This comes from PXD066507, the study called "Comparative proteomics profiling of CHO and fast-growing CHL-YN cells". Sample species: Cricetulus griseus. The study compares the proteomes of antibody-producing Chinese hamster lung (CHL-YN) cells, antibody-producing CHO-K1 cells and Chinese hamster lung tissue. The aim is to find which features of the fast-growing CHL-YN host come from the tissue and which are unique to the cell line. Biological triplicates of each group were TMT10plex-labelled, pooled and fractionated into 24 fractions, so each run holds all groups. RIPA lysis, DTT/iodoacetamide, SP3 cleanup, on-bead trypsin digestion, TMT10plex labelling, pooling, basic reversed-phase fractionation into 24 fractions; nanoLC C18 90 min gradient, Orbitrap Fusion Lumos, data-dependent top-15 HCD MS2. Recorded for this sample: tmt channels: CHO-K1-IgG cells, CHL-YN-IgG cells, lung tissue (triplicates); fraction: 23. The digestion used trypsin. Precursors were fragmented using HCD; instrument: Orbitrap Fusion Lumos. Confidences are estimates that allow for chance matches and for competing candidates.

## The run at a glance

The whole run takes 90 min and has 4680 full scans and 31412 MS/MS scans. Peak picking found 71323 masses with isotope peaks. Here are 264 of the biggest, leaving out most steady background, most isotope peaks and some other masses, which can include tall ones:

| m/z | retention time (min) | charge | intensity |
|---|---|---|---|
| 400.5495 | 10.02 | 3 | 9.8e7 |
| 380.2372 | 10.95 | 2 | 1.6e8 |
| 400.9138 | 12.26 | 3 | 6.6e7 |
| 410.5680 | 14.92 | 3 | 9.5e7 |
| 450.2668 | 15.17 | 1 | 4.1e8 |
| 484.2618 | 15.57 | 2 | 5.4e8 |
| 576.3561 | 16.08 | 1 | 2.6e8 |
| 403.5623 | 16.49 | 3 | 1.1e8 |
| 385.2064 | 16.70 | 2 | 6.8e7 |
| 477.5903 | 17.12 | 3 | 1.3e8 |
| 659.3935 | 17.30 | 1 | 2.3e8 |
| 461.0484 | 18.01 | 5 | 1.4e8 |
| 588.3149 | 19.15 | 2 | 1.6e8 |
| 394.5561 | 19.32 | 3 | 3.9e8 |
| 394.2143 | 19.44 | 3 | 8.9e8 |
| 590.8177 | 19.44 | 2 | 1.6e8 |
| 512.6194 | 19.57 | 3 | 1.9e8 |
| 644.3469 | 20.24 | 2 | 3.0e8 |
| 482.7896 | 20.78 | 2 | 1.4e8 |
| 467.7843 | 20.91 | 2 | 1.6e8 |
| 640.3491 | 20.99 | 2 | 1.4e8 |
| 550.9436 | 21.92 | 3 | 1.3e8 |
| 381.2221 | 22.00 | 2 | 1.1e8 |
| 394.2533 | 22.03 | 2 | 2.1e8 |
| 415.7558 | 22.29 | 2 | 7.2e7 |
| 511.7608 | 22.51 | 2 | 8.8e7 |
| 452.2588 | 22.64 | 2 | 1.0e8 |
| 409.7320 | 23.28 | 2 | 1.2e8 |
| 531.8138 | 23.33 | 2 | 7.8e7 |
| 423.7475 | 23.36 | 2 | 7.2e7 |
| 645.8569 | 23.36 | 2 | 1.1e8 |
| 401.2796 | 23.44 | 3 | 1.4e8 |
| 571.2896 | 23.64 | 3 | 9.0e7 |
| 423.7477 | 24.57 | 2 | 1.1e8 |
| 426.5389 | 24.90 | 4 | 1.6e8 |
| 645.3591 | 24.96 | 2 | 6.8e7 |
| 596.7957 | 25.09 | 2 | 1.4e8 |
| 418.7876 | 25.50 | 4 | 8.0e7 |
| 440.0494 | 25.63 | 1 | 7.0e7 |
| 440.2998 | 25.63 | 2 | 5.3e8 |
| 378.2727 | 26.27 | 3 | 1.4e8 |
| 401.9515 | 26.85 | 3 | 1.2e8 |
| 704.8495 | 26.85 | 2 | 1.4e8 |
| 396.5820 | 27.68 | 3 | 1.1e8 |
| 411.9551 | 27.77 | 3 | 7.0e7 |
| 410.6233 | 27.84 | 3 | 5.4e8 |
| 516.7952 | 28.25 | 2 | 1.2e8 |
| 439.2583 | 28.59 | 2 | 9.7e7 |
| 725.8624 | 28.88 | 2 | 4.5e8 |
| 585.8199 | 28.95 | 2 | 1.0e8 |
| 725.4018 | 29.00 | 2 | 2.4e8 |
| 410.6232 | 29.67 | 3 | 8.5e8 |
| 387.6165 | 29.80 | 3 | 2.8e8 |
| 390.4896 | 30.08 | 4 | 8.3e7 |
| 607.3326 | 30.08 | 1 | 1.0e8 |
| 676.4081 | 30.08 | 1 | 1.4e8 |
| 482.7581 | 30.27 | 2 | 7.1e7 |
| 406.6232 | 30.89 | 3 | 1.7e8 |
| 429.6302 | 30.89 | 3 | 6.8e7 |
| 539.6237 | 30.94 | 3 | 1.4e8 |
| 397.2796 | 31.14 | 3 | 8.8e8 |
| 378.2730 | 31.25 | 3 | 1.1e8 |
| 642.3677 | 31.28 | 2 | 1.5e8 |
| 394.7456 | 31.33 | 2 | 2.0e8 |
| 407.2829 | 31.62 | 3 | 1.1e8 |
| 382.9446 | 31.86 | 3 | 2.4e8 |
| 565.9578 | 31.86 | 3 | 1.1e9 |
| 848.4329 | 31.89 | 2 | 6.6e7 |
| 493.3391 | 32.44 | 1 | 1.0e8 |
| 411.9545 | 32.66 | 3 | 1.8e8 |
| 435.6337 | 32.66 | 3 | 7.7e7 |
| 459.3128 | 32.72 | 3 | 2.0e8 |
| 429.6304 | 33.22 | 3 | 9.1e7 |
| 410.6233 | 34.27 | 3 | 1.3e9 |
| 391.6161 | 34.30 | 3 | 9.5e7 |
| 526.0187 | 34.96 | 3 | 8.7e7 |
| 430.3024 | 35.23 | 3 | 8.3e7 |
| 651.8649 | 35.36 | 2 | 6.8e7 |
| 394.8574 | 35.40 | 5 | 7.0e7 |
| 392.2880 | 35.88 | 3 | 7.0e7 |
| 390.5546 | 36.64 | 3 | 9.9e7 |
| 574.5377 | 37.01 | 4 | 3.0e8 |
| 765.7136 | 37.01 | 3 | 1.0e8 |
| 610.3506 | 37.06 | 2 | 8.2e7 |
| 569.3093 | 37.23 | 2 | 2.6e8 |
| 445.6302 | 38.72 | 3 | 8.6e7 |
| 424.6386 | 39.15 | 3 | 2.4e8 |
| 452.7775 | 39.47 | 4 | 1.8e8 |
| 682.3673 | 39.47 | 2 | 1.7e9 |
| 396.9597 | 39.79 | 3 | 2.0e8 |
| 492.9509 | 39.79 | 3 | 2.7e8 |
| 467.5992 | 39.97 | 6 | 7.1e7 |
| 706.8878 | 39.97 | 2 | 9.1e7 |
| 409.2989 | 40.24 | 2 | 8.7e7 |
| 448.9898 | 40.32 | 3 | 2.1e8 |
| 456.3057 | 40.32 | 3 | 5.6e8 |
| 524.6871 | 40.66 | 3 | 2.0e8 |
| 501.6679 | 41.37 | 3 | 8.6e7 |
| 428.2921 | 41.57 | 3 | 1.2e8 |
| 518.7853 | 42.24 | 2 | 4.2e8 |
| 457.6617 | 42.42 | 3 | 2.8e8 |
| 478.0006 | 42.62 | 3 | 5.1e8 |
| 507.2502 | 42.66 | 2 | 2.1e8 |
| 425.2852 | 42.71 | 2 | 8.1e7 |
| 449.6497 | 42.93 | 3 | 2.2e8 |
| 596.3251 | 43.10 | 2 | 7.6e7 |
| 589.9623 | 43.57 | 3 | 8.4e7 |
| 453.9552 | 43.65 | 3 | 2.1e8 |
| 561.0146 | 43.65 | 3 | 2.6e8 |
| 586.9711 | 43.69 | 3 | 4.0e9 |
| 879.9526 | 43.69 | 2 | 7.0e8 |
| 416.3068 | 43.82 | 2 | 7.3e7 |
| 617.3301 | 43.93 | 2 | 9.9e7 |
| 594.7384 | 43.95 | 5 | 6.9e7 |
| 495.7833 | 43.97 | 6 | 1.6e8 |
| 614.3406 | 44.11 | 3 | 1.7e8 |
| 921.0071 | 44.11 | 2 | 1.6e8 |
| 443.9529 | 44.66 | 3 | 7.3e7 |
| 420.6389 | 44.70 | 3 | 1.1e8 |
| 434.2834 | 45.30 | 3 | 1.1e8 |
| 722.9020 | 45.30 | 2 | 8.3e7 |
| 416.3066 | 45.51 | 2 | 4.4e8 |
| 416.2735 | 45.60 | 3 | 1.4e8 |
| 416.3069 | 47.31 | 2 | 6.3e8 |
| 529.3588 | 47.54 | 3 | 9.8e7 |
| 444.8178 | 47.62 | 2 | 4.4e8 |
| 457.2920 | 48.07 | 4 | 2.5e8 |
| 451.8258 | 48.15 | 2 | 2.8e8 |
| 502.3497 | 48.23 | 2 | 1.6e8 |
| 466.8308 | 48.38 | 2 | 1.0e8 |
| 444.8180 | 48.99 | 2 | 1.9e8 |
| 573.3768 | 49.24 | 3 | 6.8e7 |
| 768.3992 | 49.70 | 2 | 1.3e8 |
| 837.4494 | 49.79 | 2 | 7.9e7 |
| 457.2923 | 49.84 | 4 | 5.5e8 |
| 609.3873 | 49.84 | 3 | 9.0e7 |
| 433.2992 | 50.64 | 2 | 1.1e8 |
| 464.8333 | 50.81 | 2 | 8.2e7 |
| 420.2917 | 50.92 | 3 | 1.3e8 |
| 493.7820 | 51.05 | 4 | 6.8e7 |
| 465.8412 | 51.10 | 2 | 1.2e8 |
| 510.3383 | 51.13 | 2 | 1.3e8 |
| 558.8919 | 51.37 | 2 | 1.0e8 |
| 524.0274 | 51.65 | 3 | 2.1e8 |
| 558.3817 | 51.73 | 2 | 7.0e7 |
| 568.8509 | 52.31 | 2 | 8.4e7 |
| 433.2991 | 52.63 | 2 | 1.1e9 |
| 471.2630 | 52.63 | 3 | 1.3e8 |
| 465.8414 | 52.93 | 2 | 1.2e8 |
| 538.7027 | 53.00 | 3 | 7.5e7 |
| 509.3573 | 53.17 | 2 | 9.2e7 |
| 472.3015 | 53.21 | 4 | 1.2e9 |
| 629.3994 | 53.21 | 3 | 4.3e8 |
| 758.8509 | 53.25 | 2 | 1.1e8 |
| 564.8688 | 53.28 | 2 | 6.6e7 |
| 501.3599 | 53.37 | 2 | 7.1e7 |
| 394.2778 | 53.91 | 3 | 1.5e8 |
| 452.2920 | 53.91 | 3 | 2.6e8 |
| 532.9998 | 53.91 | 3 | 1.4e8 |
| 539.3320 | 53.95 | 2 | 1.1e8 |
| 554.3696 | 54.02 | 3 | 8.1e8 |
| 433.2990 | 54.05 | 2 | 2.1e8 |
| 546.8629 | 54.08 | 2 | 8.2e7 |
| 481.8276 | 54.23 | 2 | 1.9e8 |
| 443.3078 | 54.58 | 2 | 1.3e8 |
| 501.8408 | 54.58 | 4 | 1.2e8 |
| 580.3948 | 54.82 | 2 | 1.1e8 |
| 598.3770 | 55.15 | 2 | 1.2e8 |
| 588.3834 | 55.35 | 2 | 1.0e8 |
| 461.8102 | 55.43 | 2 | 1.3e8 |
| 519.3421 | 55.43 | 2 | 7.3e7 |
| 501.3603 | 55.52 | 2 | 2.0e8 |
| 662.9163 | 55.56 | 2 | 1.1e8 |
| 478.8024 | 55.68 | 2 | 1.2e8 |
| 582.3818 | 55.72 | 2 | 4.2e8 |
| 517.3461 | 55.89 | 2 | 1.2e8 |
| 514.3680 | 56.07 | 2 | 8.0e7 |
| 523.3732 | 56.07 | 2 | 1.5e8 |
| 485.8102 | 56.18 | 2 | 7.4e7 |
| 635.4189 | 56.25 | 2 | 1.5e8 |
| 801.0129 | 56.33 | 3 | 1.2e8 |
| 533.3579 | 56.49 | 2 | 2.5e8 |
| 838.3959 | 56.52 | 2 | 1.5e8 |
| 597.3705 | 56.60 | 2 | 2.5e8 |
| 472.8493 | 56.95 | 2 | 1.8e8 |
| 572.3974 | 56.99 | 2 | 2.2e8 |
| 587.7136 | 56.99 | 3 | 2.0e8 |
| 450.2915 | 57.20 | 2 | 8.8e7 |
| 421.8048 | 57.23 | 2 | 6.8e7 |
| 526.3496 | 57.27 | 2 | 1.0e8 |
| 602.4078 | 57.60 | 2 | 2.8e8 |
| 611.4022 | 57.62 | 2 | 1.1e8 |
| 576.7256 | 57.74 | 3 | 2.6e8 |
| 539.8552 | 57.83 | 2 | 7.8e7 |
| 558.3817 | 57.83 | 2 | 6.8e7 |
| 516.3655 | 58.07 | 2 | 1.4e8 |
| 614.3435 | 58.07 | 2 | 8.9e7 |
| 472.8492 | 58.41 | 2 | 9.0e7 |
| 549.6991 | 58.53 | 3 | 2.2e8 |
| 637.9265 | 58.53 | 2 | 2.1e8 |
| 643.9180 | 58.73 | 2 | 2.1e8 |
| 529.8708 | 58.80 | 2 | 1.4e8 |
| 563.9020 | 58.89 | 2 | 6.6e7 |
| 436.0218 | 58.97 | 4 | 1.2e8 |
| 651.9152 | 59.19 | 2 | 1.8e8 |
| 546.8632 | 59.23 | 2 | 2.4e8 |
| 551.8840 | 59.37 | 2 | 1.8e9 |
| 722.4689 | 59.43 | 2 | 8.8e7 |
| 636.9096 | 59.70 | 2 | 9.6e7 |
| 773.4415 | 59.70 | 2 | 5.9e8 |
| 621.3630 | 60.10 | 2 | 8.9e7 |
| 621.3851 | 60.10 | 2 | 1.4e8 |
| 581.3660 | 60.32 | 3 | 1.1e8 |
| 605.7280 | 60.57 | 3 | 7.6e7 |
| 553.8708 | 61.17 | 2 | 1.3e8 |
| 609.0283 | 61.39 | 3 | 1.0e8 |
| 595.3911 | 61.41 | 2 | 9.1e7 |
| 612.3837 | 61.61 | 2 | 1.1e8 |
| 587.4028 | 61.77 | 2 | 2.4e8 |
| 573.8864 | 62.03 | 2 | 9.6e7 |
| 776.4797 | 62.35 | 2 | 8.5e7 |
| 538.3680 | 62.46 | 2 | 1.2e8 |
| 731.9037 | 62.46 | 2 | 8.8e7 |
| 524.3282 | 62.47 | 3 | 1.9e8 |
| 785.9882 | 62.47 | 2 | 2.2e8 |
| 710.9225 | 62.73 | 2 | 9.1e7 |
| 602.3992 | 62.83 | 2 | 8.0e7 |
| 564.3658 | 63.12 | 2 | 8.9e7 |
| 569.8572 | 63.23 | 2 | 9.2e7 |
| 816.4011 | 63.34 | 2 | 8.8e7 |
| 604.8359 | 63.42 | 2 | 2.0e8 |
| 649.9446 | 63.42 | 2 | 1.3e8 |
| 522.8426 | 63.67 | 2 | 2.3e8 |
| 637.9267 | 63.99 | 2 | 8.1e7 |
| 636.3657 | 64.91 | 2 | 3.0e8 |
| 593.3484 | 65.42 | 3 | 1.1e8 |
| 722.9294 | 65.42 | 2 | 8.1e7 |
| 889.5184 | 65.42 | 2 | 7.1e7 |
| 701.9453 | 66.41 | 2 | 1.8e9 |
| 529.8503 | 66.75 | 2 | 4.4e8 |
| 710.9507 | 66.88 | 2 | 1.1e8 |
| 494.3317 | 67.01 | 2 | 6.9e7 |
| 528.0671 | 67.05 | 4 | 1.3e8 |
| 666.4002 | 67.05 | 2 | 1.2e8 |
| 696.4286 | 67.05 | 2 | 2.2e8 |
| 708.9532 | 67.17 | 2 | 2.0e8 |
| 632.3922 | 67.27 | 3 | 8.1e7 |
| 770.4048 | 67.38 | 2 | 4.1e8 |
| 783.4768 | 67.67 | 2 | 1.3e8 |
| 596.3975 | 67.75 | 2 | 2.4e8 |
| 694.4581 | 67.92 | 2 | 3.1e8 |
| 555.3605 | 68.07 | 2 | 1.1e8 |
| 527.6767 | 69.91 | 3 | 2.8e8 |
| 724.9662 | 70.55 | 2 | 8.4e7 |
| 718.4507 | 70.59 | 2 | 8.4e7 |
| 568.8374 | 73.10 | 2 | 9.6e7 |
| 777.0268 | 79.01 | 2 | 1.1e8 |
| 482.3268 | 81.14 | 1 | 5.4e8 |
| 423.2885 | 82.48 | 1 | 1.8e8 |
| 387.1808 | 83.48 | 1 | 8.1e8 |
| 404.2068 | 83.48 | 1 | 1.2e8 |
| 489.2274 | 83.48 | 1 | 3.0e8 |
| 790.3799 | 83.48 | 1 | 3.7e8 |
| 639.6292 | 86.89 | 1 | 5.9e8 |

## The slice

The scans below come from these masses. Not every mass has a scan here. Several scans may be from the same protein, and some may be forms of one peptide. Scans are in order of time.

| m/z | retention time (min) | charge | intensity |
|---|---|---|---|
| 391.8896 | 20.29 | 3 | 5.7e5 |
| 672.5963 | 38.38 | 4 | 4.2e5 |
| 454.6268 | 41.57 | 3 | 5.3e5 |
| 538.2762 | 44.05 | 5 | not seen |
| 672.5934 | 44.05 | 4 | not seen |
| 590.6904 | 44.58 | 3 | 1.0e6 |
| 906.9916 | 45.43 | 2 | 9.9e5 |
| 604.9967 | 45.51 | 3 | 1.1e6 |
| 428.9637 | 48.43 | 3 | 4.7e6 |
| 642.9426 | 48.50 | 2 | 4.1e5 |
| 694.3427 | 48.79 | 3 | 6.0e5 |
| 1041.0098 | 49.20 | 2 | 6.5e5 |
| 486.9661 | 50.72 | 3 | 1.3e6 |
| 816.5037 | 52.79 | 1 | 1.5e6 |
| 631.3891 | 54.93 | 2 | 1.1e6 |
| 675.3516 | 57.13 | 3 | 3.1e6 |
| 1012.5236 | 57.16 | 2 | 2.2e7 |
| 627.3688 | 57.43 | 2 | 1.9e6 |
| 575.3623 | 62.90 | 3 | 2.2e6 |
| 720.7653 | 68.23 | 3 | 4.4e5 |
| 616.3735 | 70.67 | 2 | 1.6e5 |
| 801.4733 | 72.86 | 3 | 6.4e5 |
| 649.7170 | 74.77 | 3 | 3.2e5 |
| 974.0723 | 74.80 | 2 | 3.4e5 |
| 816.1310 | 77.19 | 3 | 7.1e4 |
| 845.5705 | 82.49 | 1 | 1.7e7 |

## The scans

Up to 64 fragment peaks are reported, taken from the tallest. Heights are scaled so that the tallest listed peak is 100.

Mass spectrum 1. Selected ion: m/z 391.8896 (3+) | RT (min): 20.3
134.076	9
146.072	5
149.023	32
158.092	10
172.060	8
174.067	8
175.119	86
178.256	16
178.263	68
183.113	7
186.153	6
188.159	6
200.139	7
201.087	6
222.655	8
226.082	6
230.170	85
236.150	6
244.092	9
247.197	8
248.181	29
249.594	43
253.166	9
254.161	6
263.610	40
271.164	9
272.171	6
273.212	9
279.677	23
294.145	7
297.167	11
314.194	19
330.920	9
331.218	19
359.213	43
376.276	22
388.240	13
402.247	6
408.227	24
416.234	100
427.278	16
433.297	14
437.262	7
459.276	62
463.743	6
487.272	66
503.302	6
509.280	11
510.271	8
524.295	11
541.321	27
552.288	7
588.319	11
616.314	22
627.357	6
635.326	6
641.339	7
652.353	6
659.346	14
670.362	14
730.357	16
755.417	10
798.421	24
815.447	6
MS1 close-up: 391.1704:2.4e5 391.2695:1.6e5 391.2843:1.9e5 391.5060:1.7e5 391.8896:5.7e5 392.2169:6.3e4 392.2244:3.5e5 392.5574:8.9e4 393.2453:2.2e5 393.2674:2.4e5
Candidate sequences: {"[+229.1629]-EGAENLRR": "firm, 99%"}
Identified fragments: {"y1-NH3": 158.092, "y1": 175.119, "int AE": 201.087, "y3^2": 222.655, "int EN-H2O": 226.082, "tag ion": 230.170, "int EN": 244.092, "y4-NH3^2": 271.164, "y4^2": 279.677, "y2-NH3": 314.194, "y2": 331.218, "b1": 359.213, "a2": 388.240, "y7^2": 408.227, "b2": 416.234, "y3-NH3": 427.278, "a3": 459.276, "b3": 487.272, "y4-NH3": 541.321, "a4": 588.319, "b4": 616.314, "y5-NH3": 670.362, "b5": 730.357, "y7-NH3": 798.421, "y7": 815.447}

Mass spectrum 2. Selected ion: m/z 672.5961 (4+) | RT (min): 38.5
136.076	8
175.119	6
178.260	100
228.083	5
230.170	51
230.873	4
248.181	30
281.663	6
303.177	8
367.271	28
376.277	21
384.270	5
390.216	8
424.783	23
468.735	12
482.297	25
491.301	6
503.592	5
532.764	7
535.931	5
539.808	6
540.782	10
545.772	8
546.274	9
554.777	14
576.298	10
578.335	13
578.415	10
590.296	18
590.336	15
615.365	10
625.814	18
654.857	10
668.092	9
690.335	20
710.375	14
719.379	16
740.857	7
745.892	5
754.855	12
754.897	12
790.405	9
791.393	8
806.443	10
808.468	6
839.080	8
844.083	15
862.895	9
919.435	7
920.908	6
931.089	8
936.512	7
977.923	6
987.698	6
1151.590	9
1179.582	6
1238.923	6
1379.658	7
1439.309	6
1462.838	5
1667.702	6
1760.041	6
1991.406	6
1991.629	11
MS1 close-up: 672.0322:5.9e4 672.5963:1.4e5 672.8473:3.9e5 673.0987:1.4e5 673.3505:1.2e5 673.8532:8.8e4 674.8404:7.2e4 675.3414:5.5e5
Candidate sequences: {"[+229.1629]-YREEEATAAEETDDDK[+229.1629]K[+229.1629]": "firm, 99%"}
Identified fragments: {"imm. Y": 136.076, "tag ion": 230.170, "y2^2": 367.271, "y1": 376.277, "y3^2": 424.783, "b5^2": 468.735, "y4^2": 482.297, "y5^2": 539.808, "b7-H2O^2": 545.772, "b7-H2O^2+i": 546.274, "b7^2": 554.777, "b8^2": 590.296, "y6^2": 590.336, "b9^2": 625.814, "y7^2": 654.857, "prec-H2O^4": 668.092, "b10^2": 690.335, "y8-H2O^2": 710.375, "y8^2": 719.379, "y9-H2O^2": 745.892, "b11^2": 754.855, "y9^2": 754.897, "y10^2": 790.405, "b13^2": 862.895, "b5-NH3": 919.435, "b15^2": 977.923, "a8": 1151.590, "b8": 1179.582, "b10": 1379.658}

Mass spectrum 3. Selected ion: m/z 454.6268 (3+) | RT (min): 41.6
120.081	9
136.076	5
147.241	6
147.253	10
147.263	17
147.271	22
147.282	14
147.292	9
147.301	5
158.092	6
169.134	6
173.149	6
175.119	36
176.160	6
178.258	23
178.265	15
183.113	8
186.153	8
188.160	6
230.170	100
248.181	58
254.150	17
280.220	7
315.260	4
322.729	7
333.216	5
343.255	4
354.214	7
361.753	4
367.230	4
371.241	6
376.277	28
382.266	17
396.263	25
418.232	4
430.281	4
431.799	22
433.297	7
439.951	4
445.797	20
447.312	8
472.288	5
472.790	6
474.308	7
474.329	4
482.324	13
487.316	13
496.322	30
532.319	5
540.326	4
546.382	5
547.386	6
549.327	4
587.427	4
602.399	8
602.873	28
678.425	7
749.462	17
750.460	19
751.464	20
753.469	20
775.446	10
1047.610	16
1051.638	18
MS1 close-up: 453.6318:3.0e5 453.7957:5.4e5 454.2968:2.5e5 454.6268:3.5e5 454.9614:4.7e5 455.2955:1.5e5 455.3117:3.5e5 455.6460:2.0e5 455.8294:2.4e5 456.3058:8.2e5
Candidate sequences: {"[+229.1629]-K[+229.1629]GFVTPVR": "good, 90%"}
Identified fragments: {"imm. F": 120.081, "y1-NH3": 158.092, "y1": 175.119, "tag ion": 230.170, "b2^2": 322.729, "y3-NH3": 354.214, "y3": 371.241, "b3^2": 396.263, "b4^2": 445.797, "y4": 472.288, "b5-H2O^2": 487.316, "b5^2": 496.322, "b1": 587.427, "y7": 775.446}

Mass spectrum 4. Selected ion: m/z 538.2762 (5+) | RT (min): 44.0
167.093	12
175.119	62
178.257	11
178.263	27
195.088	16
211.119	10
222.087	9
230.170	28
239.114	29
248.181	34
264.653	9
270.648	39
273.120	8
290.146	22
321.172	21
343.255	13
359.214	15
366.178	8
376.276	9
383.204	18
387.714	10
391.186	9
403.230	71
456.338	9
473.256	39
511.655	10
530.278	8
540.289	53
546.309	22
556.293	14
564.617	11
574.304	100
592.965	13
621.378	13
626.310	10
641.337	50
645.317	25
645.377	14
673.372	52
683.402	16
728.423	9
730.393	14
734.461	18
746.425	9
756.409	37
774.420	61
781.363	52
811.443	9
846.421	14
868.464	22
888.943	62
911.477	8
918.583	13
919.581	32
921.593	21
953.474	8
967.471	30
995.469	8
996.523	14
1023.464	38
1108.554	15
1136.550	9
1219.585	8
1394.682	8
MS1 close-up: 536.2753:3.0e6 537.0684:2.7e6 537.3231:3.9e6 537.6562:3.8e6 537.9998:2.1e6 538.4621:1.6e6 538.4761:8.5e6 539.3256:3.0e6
Candidate sequences: {"[+229.1629]-ENTVTHPERPWDQGGITHLDR": "firm, 99%"}
Identified fragments: {"y1": 175.119, "int TH-CO": 211.119, "tag ion": 230.170, "int TH": 239.114, "y4^2": 270.648, "y2-NH3": 273.120, "y2": 290.146, "y5^2": 321.172, "b1": 359.214, "int HLD": 366.178, "int PER": 383.204, "y3": 403.230, "b2": 473.256, "y4": 540.289, "a3": 546.309, "b3-H2O": 556.293, "b12^3": 564.617, "b3": 574.304, "y15^3": 592.965, "b14^3": 626.310, "y5": 641.337, "b15^3": 645.317, "a4": 645.377, "b4": 673.372, "a5": 746.425, "b5-H2O": 756.409, "b5": 774.420, "int PERPWD": 781.363, "y7": 811.443, "b12^2": 846.421, "y8": 868.464, "y15^2": 888.943, "b6": 911.477, "b15^2": 967.471, "y9": 996.523, "y12": 1394.682}

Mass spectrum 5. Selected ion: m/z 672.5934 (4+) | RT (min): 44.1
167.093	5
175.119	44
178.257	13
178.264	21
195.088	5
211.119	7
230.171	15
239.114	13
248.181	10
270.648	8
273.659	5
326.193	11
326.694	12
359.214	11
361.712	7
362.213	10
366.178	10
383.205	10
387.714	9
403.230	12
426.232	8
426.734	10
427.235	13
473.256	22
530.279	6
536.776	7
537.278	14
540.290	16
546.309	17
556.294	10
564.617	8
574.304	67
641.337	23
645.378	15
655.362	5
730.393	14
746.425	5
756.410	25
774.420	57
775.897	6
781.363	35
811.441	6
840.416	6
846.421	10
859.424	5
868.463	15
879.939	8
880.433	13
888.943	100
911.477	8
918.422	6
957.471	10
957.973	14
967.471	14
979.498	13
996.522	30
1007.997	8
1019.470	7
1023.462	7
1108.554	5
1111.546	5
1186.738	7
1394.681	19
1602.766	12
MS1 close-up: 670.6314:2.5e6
The same neutral mass as scan 4, at another charge and at about the same time. The peaks in common include scan 4's y4, y4^2, y5, y7, y8, y9, y12 and y15^2.
Candidate sequences: {"[+229.1629]-ENTVTHPERPWDQGGITHLDR": "firm, 99%"}
Identified fragments: {"y1": 175.119, "int TH-CO": 211.119, "tag ion": 230.171, "int TH": 239.114, "y4^2": 270.648, "b1": 359.214, "int HLD": 366.178, "int PER": 383.205, "y3": 403.230, "b2": 473.256, "y4": 540.290, "a3": 546.309, "b3-H2O": 556.294, "b12^3": 564.617, "b3": 574.304, "y5": 641.337, "b4-H2O": 655.362, "a5": 746.425, "b5-H2O": 756.410, "b5": 774.420, "y13^2": 775.897, "int PERPWD": 781.363, "y7": 811.441, "y14^2": 840.416, "b12^2": 846.421, "y8": 868.463, "y15-H2O^2": 879.939, "y15-NH3^2": 880.433, "y15^2": 888.943, "b6": 911.477, "y16^2": 957.471, "y16^2+i": 957.973, "b15^2": 967.471, "y9-NH3": 979.498, "y9": 996.522, "y17^2": 1007.997, "y10": 1111.546, "y12": 1394.681}

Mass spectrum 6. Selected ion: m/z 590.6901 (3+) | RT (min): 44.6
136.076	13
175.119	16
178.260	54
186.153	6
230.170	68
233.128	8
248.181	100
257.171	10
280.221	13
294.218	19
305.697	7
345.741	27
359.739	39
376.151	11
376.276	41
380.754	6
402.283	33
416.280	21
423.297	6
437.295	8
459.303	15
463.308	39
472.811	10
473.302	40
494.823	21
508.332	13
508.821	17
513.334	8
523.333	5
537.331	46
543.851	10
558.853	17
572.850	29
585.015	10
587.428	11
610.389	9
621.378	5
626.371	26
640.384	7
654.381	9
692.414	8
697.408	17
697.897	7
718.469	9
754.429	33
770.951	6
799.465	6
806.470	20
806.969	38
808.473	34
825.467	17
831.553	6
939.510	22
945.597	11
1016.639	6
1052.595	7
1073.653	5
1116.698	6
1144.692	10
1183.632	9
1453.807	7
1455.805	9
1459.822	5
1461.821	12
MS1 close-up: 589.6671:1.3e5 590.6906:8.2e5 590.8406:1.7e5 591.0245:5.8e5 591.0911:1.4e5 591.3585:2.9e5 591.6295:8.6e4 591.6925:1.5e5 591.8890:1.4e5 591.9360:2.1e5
Candidate sequences: {"[+229.1629]-K[+229.1629]MINAGAYSK[+229.1629]": "firm, 99%"}
Identified fragments: {"imm. Y": 136.076, "tag ion": 230.170, "b1^2": 294.218, "b2^2": 359.739, "y1": 376.276, "b3^2": 416.280, "y2": 463.308, "b4^2": 473.302, "b5^2": 508.821, "b6^2": 537.331, "b7^2": 572.850, "prec-NH3^3": 585.015, "b1": 587.428, "y3": 626.371, "b8^2": 654.381, "y4": 697.408, "b9^2": 697.897, "b2": 718.469, "y5": 754.429, "y6": 825.467, "b3": 831.553, "y7": 939.510, "b4": 945.597, "b5": 1016.639, "y8": 1052.595, "b6": 1073.653, "a7": 1116.698, "b7": 1144.692, "y9": 1183.632}

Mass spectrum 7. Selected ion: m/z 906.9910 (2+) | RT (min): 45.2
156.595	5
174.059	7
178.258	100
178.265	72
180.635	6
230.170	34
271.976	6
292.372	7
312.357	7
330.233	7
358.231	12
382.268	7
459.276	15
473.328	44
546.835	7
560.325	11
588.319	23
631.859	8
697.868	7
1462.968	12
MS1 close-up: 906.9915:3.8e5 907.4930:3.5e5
Candidate sequences: {"[+229.1629]-QTEPNPEDSLPK[+229.1629]": "good, 90%"}
Identified fragments: {"tag ion": 230.170, "a1": 330.233, "b1": 358.231, "b2": 459.276, "y2": 473.328, "a3": 560.325, "b3": 588.319}

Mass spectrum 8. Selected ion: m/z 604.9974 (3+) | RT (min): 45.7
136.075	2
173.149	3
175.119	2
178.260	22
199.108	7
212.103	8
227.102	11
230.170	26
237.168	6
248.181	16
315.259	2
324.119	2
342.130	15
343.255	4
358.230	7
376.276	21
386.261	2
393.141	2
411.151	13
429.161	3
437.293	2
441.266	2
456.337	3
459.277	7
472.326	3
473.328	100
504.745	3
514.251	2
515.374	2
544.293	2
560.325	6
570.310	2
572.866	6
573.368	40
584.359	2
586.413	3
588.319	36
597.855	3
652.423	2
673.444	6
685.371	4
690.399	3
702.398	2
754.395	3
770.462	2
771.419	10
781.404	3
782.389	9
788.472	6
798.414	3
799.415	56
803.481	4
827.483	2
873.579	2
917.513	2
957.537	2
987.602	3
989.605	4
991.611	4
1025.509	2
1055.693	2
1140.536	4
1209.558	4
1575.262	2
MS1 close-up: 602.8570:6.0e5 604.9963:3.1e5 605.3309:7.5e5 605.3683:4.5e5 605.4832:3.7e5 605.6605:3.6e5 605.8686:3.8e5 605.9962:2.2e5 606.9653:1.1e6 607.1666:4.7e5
Same neutral mass as scan 7, in a different charge state and at about the same time. The peaks in common include that scan's b1, b2, b3 and y2.
Candidate sequences: {"[+229.1629]-QTEPNPEDSLPK[+229.1629]": "firm, 99%"}
Identified fragments: {"int EP-CO": 199.108, "int PN": 212.103, "int EP": 227.102, "tag ion": 230.170, "y2^2": 237.168, "int PED-H2O": 324.119, "int PED": 342.130, "b1": 358.230, "y1": 376.276, "int PEDS": 429.161, "b2-H2O": 441.266, "b2": 459.277, "y2": 473.328, "a3": 560.325, "b3-H2O": 570.310, "y3": 586.413, "b3": 588.319, "y4": 673.444, "b4": 685.371, "y5-H2O": 770.462, "a5": 771.419, "b5-H2O": 781.404, "b5-NH3": 782.389, "y5": 788.472, "b5": 799.415, "y6": 917.513, "b7": 1025.509, "b8": 1140.536, "b9-H2O": 1209.558}

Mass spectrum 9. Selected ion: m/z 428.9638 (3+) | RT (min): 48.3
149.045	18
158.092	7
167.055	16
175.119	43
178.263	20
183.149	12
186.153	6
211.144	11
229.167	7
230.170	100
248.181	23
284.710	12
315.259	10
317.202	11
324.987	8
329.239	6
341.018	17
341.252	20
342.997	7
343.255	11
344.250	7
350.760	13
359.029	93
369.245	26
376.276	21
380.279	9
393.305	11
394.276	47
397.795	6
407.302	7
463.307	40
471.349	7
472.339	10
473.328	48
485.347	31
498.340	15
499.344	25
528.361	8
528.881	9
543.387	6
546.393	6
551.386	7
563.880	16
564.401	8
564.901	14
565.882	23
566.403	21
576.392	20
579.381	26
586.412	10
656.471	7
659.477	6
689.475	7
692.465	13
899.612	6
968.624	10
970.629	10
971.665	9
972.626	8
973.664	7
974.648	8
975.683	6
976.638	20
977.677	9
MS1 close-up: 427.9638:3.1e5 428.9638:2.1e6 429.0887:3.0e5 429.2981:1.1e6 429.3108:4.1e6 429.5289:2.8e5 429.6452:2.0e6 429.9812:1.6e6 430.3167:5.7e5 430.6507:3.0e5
Candidate sequences: {"[+229.1629]-RPLLLSK[+229.1629]": "good, 90%"}
Identified fragments: {"tag ion": 230.170, "y1": 376.276, "y2": 463.307, "y3": 576.392, "b3-NH3": 579.381, "y4": 689.475, "b4-NH3": 692.465, "y6": 899.612}

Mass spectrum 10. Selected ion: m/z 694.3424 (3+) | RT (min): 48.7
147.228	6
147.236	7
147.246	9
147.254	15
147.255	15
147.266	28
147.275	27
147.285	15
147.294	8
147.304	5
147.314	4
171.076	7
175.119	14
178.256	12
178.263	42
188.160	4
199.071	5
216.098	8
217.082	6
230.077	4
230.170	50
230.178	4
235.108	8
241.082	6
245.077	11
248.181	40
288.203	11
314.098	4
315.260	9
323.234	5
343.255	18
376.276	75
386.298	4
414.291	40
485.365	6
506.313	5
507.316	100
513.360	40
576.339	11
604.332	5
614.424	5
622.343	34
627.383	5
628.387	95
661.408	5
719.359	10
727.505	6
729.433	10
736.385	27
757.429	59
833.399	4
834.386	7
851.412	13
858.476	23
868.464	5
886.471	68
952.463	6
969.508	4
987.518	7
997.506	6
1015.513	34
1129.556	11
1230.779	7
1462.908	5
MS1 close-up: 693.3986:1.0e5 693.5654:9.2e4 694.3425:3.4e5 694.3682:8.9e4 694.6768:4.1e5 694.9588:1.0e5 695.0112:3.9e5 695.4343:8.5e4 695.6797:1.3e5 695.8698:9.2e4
Candidate sequences: {"[+229.1629]-LAVDEEENTDNN[+0.9840]MK[+229.1629]": "firm, 98%"}
Identified fragments: {"int TD-H2O": 199.071, "int NT": 216.098, "int TD": 217.082, "int DN": 230.077, "tag ion": 230.170, "int DE": 245.077, "a1": 315.260, "b1": 343.255, "y1": 376.276, "a2": 386.298, "b2": 414.291, "a3": 485.365, "y2": 507.316, "b3": 513.360, "y3-H2O": 604.332, "y3": 622.343, "b4": 628.387, "y4-NH3": 719.359, "a5": 729.433, "y4": 736.385, "b5": 757.429, "y5-H2O": 833.399, "y5-NH3": 834.386, "y5": 851.412, "a6": 858.476, "b6-H2O": 868.464, "b6": 886.471, "y6": 952.463, "a7": 987.518, "b7-H2O": 997.506, "b7": 1015.513, "b8": 1129.556}

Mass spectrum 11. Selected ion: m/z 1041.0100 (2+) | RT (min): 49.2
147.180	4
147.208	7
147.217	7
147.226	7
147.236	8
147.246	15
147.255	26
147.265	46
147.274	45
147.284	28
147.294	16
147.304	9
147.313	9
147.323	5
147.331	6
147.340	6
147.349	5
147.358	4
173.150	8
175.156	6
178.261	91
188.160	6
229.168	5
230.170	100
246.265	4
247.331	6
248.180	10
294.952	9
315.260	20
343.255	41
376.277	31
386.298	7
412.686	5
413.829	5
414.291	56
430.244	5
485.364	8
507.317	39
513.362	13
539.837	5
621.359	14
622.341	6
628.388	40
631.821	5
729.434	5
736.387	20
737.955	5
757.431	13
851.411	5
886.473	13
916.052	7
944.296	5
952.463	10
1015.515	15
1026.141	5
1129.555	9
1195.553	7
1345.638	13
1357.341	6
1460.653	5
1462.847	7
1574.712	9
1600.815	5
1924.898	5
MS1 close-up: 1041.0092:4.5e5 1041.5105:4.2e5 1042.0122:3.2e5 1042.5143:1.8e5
The same neutral mass as scan 10, in a different charge state and at about the same time. A modification may sit on another residue here, which would move the fragments between the two sites. Shared peaks include that scan's b6, b7, b8, y1, y2, y4, y5 and y6.
Candidate sequences: {"[+229.1629]-LAVDEEENTDN[+0.9840]NMK[+229.1629]": "fair, 75%", "[+229.1629]-LAVDEEENTDNN[+0.9840]MK[+229.1629]": "speculative, 20%"}
Identified fragments (first sequence): {"tag ion": 230.170, "a1": 315.260, "b1": 343.255, "y1": 376.277, "a2": 386.298, "b2": 414.291, "a3": 485.364, "y2": 507.317, "b3": 513.362, "y3": 621.359, "b4": 628.388, "a5": 729.434, "y4": 736.387, "b5": 757.431, "y5": 851.411, "b6": 886.473, "y6": 952.463, "b7": 1015.515, "b8": 1129.555, "y8": 1195.553, "b10": 1345.638, "b11": 1460.653, "b12": 1574.712}

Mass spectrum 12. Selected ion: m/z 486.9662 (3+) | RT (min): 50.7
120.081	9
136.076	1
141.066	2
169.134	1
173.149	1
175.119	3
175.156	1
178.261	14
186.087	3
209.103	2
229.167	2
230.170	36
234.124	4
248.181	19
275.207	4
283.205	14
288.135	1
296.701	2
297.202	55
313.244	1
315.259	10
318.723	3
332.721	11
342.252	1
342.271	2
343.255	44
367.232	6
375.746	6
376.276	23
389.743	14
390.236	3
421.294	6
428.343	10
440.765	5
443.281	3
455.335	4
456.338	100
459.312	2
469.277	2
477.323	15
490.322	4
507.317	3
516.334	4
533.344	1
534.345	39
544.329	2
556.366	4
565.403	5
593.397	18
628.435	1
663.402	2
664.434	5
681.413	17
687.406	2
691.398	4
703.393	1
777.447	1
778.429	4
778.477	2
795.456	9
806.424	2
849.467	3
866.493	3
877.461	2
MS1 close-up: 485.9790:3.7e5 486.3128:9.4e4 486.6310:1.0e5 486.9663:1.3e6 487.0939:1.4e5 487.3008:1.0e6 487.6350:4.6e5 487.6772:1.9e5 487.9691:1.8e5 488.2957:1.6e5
Candidate sequences: {"[+229.1629]-LIHANFGTK[+229.1629]": "firm, 99%"}
Identified fragments: {"imm. F": 120.081, "int AN": 186.087, "int HA": 209.103, "tag ion": 230.170, "b3^2": 297.202, "a1": 315.259, "b4^2": 332.721, "b1": 343.255, "y1": 376.276, "b5^2": 389.743, "a2": 428.343, "b2": 456.338, "y2-H2O": 459.312, "y2": 477.323, "y3-H2O": 516.334, "y3": 534.345, "a3": 565.403, "b3": 593.397, "y4-H2O": 663.402, "b4": 664.434, "y4": 681.413, "y5-H2O": 777.447, "y5-NH3": 778.429, "b5": 778.477, "y5": 795.456, "y6-NH3": 849.467, "y6": 866.493}

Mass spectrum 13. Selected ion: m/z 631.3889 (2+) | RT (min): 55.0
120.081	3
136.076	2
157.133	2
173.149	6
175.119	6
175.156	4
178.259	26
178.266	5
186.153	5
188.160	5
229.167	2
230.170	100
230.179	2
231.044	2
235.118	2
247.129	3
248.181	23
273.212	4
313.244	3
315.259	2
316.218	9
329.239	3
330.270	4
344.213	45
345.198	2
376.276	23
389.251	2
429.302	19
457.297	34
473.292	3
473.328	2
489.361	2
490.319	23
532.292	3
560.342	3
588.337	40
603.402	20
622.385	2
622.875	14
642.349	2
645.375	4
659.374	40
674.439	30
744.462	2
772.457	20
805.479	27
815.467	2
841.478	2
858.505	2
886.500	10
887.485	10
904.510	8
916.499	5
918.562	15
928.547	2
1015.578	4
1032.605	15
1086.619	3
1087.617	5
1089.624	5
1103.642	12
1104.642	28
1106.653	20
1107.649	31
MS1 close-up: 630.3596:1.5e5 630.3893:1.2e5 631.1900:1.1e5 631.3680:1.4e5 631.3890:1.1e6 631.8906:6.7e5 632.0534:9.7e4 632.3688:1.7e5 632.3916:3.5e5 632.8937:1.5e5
Candidate sequences: {"[+229.1629]-NLMALNK[+229.1629]": "firm, 99%"}
Identified fragments: {"tag ion": 230.170, "a1": 316.218, "b1": 344.213, "y1": 376.276, "a2": 429.302, "b2": 457.297, "y2-NH3": 473.292, "y2": 490.319, "a3": 560.342, "b3": 588.337, "y3": 603.402, "prec-H2O^2": 622.385, "prec-NH3^2": 622.875, "b4-NH3": 642.349, "b4": 659.374, "y4": 674.439, "a5": 744.462, "b5": 772.457, "y5": 805.479, "a6": 858.505, "b6": 886.500, "y6": 918.562}

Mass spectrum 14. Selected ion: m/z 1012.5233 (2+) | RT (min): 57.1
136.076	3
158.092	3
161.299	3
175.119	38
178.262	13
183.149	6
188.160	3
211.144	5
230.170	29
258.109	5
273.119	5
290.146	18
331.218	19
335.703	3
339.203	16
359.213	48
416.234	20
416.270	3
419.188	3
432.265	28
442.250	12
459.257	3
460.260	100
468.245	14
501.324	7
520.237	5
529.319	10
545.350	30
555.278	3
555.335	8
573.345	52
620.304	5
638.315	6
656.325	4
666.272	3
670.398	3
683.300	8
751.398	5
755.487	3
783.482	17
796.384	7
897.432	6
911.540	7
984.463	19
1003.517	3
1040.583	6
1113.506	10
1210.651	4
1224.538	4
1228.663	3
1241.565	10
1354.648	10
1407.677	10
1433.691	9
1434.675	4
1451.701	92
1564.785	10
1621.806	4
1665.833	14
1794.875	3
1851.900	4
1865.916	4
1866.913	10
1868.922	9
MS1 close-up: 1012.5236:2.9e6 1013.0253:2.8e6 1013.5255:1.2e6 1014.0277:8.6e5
Candidate sequences: {"[+229.1629]-ETIPLQESTLYTEDR": "firm, 99%"}
Identified fragments: {"imm. Y": 136.076, "y1-NH3": 158.092, "y1": 175.119, "int IP-CO": 183.149, "int IP": 211.144, "tag ion": 230.170, "int QE": 258.109, "y2-NH3": 273.119, "y2": 290.146, "a1": 331.218, "int PLQ": 339.203, "b1": 359.213, "y3": 419.188, "a2": 432.265, "b2-H2O": 442.250, "b2": 460.260, "int PLQE": 468.245, "y4": 520.237, "a3": 545.350, "int PLQES": 555.278, "b3-H2O": 555.335, "b3": 573.345, "int PLQEST": 656.325, "y5-NH3": 666.272, "b4": 670.398, "y5": 683.300, "a5": 755.487, "b5": 783.482, "y6": 796.384, "y7": 897.432, "b6": 911.540, "y8": 984.463, "prec-H2O^2": 1003.517, "b7": 1040.583, "y9": 1113.506, "b9-H2O": 1210.651, "y10-NH3": 1224.538, "b9": 1228.663, "y10": 1241.565, "y11": 1354.648, "y12-H2O": 1433.691, "y12-NH3": 1434.675, "y12": 1451.701, "y13": 1564.785, "y14": 1665.833}

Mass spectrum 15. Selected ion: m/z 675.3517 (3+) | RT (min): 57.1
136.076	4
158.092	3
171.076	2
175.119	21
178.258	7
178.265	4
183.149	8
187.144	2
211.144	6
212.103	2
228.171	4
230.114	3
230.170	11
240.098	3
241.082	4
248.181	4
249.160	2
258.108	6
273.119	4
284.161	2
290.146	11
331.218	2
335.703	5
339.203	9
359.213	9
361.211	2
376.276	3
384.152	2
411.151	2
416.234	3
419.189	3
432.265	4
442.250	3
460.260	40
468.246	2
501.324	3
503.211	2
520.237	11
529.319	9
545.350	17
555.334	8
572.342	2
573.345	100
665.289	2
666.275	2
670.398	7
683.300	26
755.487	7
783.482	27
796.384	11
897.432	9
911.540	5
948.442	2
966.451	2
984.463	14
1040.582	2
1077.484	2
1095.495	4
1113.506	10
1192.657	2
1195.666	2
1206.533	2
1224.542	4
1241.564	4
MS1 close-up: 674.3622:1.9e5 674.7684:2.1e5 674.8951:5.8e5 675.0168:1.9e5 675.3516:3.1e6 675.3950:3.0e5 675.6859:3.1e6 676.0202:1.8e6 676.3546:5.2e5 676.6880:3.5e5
Same neutral mass as scan 14, at another charge and at about the same time. The peaks in common include that scan's y3, y4, y5, y6, y7, y8, y9 and y10.
Candidate sequences: {"[+229.1629]-ETIPLQESTLYTEDR": "firm, 99%"}
Identified fragments: {"imm. Y": 136.076, "y1-NH3": 158.092, "y1": 175.119, "int IP-CO": 183.149, "int IP": 211.144, "int QE-CO": 230.114, "tag ion": 230.170, "int QE-H2O": 240.098, "int QE": 258.108, "y2-NH3": 273.119, "y2": 290.146, "a1": 331.218, "int PLQ": 339.203, "b1": 359.213, "y3": 419.189, "a2": 432.265, "b2-H2O": 442.250, "b2": 460.260, "int PLQE": 468.246, "y4-NH3": 503.211, "y4": 520.237, "a3": 545.350, "b3-H2O": 555.334, "b3": 573.345, "y5-H2O": 665.289, "y5-NH3": 666.275, "b4": 670.398, "y5": 683.300, "a5": 755.487, "b5": 783.482, "y6": 796.384, "y7": 897.432, "b6": 911.540, "y8-H2O": 966.451, "y8": 984.463, "b7": 1040.582, "y9-H2O": 1095.495, "y9": 1113.506, "y10-NH3": 1224.542, "y10": 1241.564}

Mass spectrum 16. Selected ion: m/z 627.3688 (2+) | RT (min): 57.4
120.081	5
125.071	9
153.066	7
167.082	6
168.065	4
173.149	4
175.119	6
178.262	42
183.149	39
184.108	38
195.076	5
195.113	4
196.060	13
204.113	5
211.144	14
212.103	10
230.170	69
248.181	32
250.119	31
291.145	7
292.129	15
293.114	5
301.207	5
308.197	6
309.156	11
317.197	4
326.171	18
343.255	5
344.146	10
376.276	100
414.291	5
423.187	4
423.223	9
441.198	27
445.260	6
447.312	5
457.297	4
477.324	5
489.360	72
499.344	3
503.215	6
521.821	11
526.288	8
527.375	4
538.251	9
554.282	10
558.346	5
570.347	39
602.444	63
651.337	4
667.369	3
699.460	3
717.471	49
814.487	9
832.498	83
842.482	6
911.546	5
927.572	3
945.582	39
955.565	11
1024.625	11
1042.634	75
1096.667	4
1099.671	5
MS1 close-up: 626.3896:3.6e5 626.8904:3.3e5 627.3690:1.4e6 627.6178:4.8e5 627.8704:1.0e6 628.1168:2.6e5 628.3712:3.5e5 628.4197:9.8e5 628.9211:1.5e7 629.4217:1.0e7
Candidate sequences: {"NPPIDDLIK[+229.1629]": "firm, 99%"}
Identified fragments: {"int PI-CO": 183.149, "a2": 184.108, "b2-NH3": 195.076, "int PP": 195.113, "int PI": 211.144, "b2": 212.103, "tag ion": 230.170, "b3-H2O": 291.145, "b3-NH3": 292.129, "int PPI": 308.197, "b3": 309.156, "int PID": 326.171, "int IDD": 344.146, "y1": 376.276, "int PPID": 423.223, "int PIDD": 441.198, "y2": 489.360, "y7^2": 521.821, "int PPIDD": 538.251, "int PIDDL": 554.282, "y8^2": 570.347, "y3": 602.444, "int PPIDDL": 651.337, "int PIDDLI": 667.369, "y4-H2O": 699.460, "y4": 717.471, "y5-H2O": 814.487, "y5": 832.498, "y6-H2O": 927.572, "y6": 945.582, "y7-H2O": 1024.625, "y7": 1042.634}

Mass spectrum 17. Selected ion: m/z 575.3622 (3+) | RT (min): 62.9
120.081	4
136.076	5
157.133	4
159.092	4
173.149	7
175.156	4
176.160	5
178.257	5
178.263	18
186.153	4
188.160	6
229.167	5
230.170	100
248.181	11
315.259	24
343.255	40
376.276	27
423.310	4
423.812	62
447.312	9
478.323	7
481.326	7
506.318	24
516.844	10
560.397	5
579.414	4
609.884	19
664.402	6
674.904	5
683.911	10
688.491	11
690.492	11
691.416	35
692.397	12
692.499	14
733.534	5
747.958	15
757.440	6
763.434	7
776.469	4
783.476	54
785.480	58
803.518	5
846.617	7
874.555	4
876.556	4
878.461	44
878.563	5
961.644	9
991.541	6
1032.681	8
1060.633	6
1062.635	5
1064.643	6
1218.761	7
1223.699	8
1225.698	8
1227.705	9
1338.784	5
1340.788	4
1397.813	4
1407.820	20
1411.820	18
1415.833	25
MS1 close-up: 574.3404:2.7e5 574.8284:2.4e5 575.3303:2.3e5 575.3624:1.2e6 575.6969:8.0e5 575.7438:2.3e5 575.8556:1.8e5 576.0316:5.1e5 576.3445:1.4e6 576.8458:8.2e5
Candidate sequences: {"[+229.1629]-LYWADLK[+229.1629]K[+229.1629]": "firm, 99%"}
Identified fragments: {"imm. Y": 136.076, "imm. W": 159.092, "tag ion": 230.170, "a1": 315.259, "b1": 343.255, "y1": 376.276, "y3^2": 423.812, "a2": 478.323, "y4^2": 481.326, "b2": 506.318, "y5^2": 516.844, "y6^2": 609.884, "a3": 664.402, "b7^2": 674.904, "y7^2": 691.416, "b3": 692.397, "y2": 733.534, "b4": 763.434, "y3": 846.617, "b5": 878.461, "y4": 961.644, "b6": 991.541, "y5": 1032.681, "y6": 1218.761}

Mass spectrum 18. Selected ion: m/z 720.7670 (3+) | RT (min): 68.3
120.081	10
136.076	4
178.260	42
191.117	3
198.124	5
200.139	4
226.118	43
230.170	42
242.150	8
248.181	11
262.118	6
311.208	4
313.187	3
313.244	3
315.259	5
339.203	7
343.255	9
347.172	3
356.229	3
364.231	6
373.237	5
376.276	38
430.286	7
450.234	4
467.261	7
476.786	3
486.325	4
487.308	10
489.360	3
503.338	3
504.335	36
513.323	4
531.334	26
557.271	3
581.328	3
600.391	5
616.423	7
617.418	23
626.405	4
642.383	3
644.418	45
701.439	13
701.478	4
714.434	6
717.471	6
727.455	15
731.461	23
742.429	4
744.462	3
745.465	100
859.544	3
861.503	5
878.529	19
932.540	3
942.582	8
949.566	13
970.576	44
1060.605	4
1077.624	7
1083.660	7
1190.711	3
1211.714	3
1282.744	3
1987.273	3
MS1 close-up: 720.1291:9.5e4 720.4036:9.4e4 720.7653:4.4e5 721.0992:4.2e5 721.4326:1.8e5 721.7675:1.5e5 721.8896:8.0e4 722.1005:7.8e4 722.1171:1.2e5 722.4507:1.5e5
Candidate sequences: {"[+229.1629]-LSTITPQIQAFNLQK[+229.1629]": "firm, 99%"}
Identified fragments: {"imm. F": 120.081, "int PQ-CO": 198.124, "int PQ": 226.118, "tag ion": 230.170, "int QI": 242.150, "int FN": 262.118, "int IQA": 313.187, "a1": 315.259, "int PQI": 339.203, "b1": 343.255, "int QAF": 347.172, "y1": 376.276, "b2": 430.286, "int PQIQ": 467.261, "y2-H2O": 486.325, "y2-NH3": 487.308, "a3": 503.338, "y2": 504.335, "b3-H2O": 513.323, "b3": 531.334, "y3-NH3": 600.391, "a4": 616.423, "y3": 617.418, "b4-H2O": 626.405, "b4": 644.418, "y4-NH3": 714.434, "a5": 717.471, "b5-H2O": 727.455, "y4": 731.461, "b5": 745.465, "y5-NH3": 861.503, "y5": 878.529, "y6-NH3": 932.540, "a7": 942.582, "y6": 949.566, "b7": 970.576, "y7-NH3": 1060.605, "y7": 1077.624, "b8": 1083.660, "y8": 1190.711, "b9": 1211.714}

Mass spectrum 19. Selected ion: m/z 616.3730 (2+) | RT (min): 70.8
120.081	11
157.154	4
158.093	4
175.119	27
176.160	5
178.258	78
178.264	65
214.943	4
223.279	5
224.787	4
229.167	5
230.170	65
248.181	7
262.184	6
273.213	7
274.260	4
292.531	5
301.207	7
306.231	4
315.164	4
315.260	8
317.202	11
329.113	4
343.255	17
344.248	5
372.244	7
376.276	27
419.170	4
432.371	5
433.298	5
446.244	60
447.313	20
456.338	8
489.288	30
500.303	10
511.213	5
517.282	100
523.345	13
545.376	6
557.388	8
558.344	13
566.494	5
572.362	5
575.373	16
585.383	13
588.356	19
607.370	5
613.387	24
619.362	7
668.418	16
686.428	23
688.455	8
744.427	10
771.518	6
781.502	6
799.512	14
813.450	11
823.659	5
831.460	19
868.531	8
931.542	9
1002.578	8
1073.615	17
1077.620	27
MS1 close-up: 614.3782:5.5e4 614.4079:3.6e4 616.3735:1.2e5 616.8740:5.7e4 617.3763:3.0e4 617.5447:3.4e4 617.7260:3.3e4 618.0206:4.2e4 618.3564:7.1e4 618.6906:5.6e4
Candidate sequences: {"[+229.1629]-AAAGLMSLLR": "firm, 99%"}
Identified fragments: {"y1-NH3": 158.093, "y1": 175.119, "tag ion": 230.170, "a1": 273.213, "b1": 301.207, "a2": 344.248, "b2": 372.244, "b4": 500.303, "prec-H2O^2": 607.370, "b5": 613.387, "y5": 619.362, "b6": 744.427, "b7-H2O": 813.450, "b7": 831.460, "y9": 931.542}

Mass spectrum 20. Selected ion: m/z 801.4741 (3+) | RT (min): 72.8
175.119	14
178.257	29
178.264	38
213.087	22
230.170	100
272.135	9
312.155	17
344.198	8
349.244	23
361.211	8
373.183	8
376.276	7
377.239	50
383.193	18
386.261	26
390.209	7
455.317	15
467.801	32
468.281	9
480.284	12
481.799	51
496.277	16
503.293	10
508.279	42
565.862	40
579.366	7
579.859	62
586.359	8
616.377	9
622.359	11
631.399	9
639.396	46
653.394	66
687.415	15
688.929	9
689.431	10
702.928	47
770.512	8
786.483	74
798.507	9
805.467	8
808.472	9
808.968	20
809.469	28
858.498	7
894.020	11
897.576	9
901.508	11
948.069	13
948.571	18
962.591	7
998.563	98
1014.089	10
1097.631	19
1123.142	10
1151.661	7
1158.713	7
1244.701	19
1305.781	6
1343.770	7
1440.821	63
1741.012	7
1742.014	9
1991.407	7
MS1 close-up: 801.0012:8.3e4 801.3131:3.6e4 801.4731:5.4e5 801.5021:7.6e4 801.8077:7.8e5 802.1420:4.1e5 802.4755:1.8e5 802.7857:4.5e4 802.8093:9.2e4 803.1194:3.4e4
Candidate sequences: {"[+229.1629]-FMPK[+229.1629]PVFVPDVALITNR": "firm, 99%"}
Identified fragments: {"y1": 175.119, "int PD": 213.087, "tag ion": 230.170, "y2-NH3": 272.135, "int VPD": 312.155, "int PVF": 344.198, "a1": 349.244, "y3-NH3": 373.183, "b1": 377.239, "int PDVA": 383.193, "y3": 390.209, "int PK[+229.1629]": 455.317, "a2": 480.284, "b4^2": 481.799, "int PDVAL": 496.277, "y4": 503.293, "b2": 508.279, "b6^2": 579.859, "int MPK[+229.1629]": 586.359, "y5": 616.377, "b7^2": 653.394, "y6": 687.415, "b8^2": 702.928, "y7": 786.483, "int PK[+229.1629]PVF": 798.507, "b10^2": 808.968, "b10^2+i": 809.469, "b11^2": 858.498, "b12^2": 894.020, "int PK[+229.1629]PVFV": 897.576, "y8": 901.508, "y15^2": 948.069, "y15^2+i": 948.571, "b4": 962.591, "y9": 998.563, "y10": 1097.631, "b6": 1158.713, "y11": 1244.701, "b7": 1305.781, "y12": 1343.770, "y13": 1440.821}

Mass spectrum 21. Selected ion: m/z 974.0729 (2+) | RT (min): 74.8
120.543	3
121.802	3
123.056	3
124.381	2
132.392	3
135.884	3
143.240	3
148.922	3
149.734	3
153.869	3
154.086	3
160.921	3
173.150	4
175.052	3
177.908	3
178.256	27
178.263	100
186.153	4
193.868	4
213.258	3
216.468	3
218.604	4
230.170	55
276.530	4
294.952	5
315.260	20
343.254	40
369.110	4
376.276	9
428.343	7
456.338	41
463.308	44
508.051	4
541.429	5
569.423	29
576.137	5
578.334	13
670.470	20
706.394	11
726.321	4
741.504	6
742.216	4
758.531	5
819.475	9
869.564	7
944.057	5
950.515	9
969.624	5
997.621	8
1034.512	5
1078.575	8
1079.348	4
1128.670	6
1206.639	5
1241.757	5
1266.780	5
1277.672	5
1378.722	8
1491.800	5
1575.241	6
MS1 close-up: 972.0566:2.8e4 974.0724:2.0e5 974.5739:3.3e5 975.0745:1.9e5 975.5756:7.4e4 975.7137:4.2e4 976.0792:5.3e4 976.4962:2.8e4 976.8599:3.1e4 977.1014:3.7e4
Candidate sequences: {"[+229.1629]-LLLTAQQMLQDSK[+229.1629]": "firm, 99%"}
Identified fragments: {"tag ion": 230.170, "a1": 315.260, "b1": 343.254, "y1": 376.276, "a2": 428.343, "b2": 456.338, "y2": 463.308, "a3": 541.429, "b3": 569.423, "y3": 578.334, "b4": 670.470, "y4": 706.394, "b5": 741.504, "y5": 819.475, "b6": 869.564, "y6": 950.515, "a7": 969.624, "b7": 997.621, "y7": 1078.575, "b8": 1128.670, "y8": 1206.639, "b9": 1241.757, "y9": 1277.672, "y10": 1378.722, "y11": 1491.800}

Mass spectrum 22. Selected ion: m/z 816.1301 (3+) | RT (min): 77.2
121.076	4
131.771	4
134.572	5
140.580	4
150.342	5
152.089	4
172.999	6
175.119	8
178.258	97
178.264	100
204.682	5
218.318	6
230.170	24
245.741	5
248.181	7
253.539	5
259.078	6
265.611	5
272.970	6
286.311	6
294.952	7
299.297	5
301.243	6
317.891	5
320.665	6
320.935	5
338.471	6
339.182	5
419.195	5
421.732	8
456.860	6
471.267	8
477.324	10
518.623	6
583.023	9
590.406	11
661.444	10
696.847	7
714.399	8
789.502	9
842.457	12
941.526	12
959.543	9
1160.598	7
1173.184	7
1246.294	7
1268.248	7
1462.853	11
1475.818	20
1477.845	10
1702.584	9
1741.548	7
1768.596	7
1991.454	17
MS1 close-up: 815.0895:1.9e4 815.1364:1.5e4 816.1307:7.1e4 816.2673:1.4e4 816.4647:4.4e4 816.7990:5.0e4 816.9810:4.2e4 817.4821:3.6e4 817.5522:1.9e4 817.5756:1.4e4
Candidate sequences: {"[+229.1629]-NLQEQVM[+15.9949]AVTAQVQALTK[+229.1629]": "good, 90%"}
Identified fragments: {"tag ion": 230.170, "y2": 477.324, "y3": 590.406, "y4": 661.444, "b4": 714.399, "y5": 789.502, "b5": 842.457, "b6": 941.526}

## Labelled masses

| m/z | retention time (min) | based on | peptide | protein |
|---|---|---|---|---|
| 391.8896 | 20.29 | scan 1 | [+229.1629]-EGAENLRR | Serine/threonine-protein kinase N1 (G3HD16) |
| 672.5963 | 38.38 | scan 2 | [+229.1629]-YREEEATAAEETDDDK[+229.1629]K[+229.1629] | Ctnnbl1 |
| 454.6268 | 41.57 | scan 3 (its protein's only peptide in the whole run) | [+229.1629]-K[+229.1629]GFVTPVR | Cathepsin J (G3IHL9) (rests on one peptide) |
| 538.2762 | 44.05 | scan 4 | [+229.1629]-ENTVTHPERPWDQGGITHLDR | Pomgnt2 |
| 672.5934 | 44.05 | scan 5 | [+229.1629]-ENTVTHPERPWDQGGITHLDR | Pomgnt2 |
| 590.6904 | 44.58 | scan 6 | [+229.1629]-K[+229.1629]MINAGAYSK[+229.1629] | Ppt1 |
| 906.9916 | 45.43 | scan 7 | [+229.1629]-QTEPNPEDSLPK[+229.1629] | Protein VAC14 homolog (G3HAF8) |
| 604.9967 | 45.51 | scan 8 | [+229.1629]-QTEPNPEDSLPK[+229.1629] | Protein VAC14 homolog (G3HAF8) |
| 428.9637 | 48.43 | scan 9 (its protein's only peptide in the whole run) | [+229.1629]-RPLLLSK[+229.1629] | Sugp1 (rests on one peptide) |
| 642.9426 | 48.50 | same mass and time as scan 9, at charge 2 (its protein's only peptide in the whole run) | [+229.1629]-RPLLLSK[+229.1629] | Sugp1 (rests on one peptide) |
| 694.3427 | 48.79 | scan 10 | [+229.1629]-LAVDEEENTDNN[+0.9840]MK[+229.1629] | TFRC |
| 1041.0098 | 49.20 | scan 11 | [+229.1629]-LAVDEEENTDN[+0.9840]NMK[+229.1629] (site uncertain) | TFRC |
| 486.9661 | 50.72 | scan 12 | [+229.1629]-LIHANFGTK[+229.1629] | TFRC |
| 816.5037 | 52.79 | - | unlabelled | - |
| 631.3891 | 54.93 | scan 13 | [+229.1629]-NLMALNK[+229.1629] | Ppt1 |
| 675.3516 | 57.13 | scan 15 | [+229.1629]-ETIPLQESTLYTEDR | Ppt1 |
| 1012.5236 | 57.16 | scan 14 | [+229.1629]-ETIPLQESTLYTEDR | Ppt1 |
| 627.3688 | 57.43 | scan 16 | NPPIDDLIK[+229.1629] | Kpna3 |
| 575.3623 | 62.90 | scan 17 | [+229.1629]-LYWADLK[+229.1629]K[+229.1629] | TFRC |
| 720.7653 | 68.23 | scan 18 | [+229.1629]-LSTITPQIQAFNLQK[+229.1629] | Cdc27 |
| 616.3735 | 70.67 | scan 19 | [+229.1629]-AAAGLMSLLR | a variant or close relative of Cdc27 |
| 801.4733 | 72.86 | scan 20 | [+229.1629]-FMPK[+229.1629]PVFVPDVALITNR | Pomgnt2 |
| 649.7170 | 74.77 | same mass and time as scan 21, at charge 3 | [+229.1629]-LLLTAQQMLQDSK[+229.1629] | Serine/threonine-protein kinase N1 (G3HD16) |
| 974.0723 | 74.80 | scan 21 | [+229.1629]-LLLTAQQMLQDSK[+229.1629] | Serine/threonine-protein kinase N1 (G3HD16) |
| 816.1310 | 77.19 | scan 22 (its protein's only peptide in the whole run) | [+229.1629]-NLQEQVM[+15.9949]AVTAQVQALTK[+229.1629] | Ngdn (rests on one peptide) |
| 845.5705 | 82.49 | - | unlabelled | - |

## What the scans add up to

- Scans 1 and 21: 2 peptides of Serine/threonine-protein kinase N1 (I79_008389, G3HD16). These scans cover residues 759-766 and 867-879 of its 1696 residues.
- Scans 4, 5 and 20: 2 peptides of Protein O-linked-mannose beta-1,4-N-acetylglucosaminyltransferase 2 (Pomgnt2, G3H976). These scans cover residues 142-158 and 399-419 of its 580 residues.
- Scans 6, 13, 14 and 15: 3 peptides of Palmitoyl-protein thioesterase 1 (Ppt1, G3HN89). These scans cover residues 165-174, 218-224 and 254-268 of its 306 residues.
- Scans 10, 11, 12 and 17: 3 peptides of Transferrin receptor protein 1 (TFRC, Q07891). These scans cover residues 40-53, 122-129 and 229-237 of its 757 residues.
- Scans 18 and 19: 2 peptides of Cell division cycle protein 27 homolog (Cdc27, A0A8C2QGW7) or of its close relatives.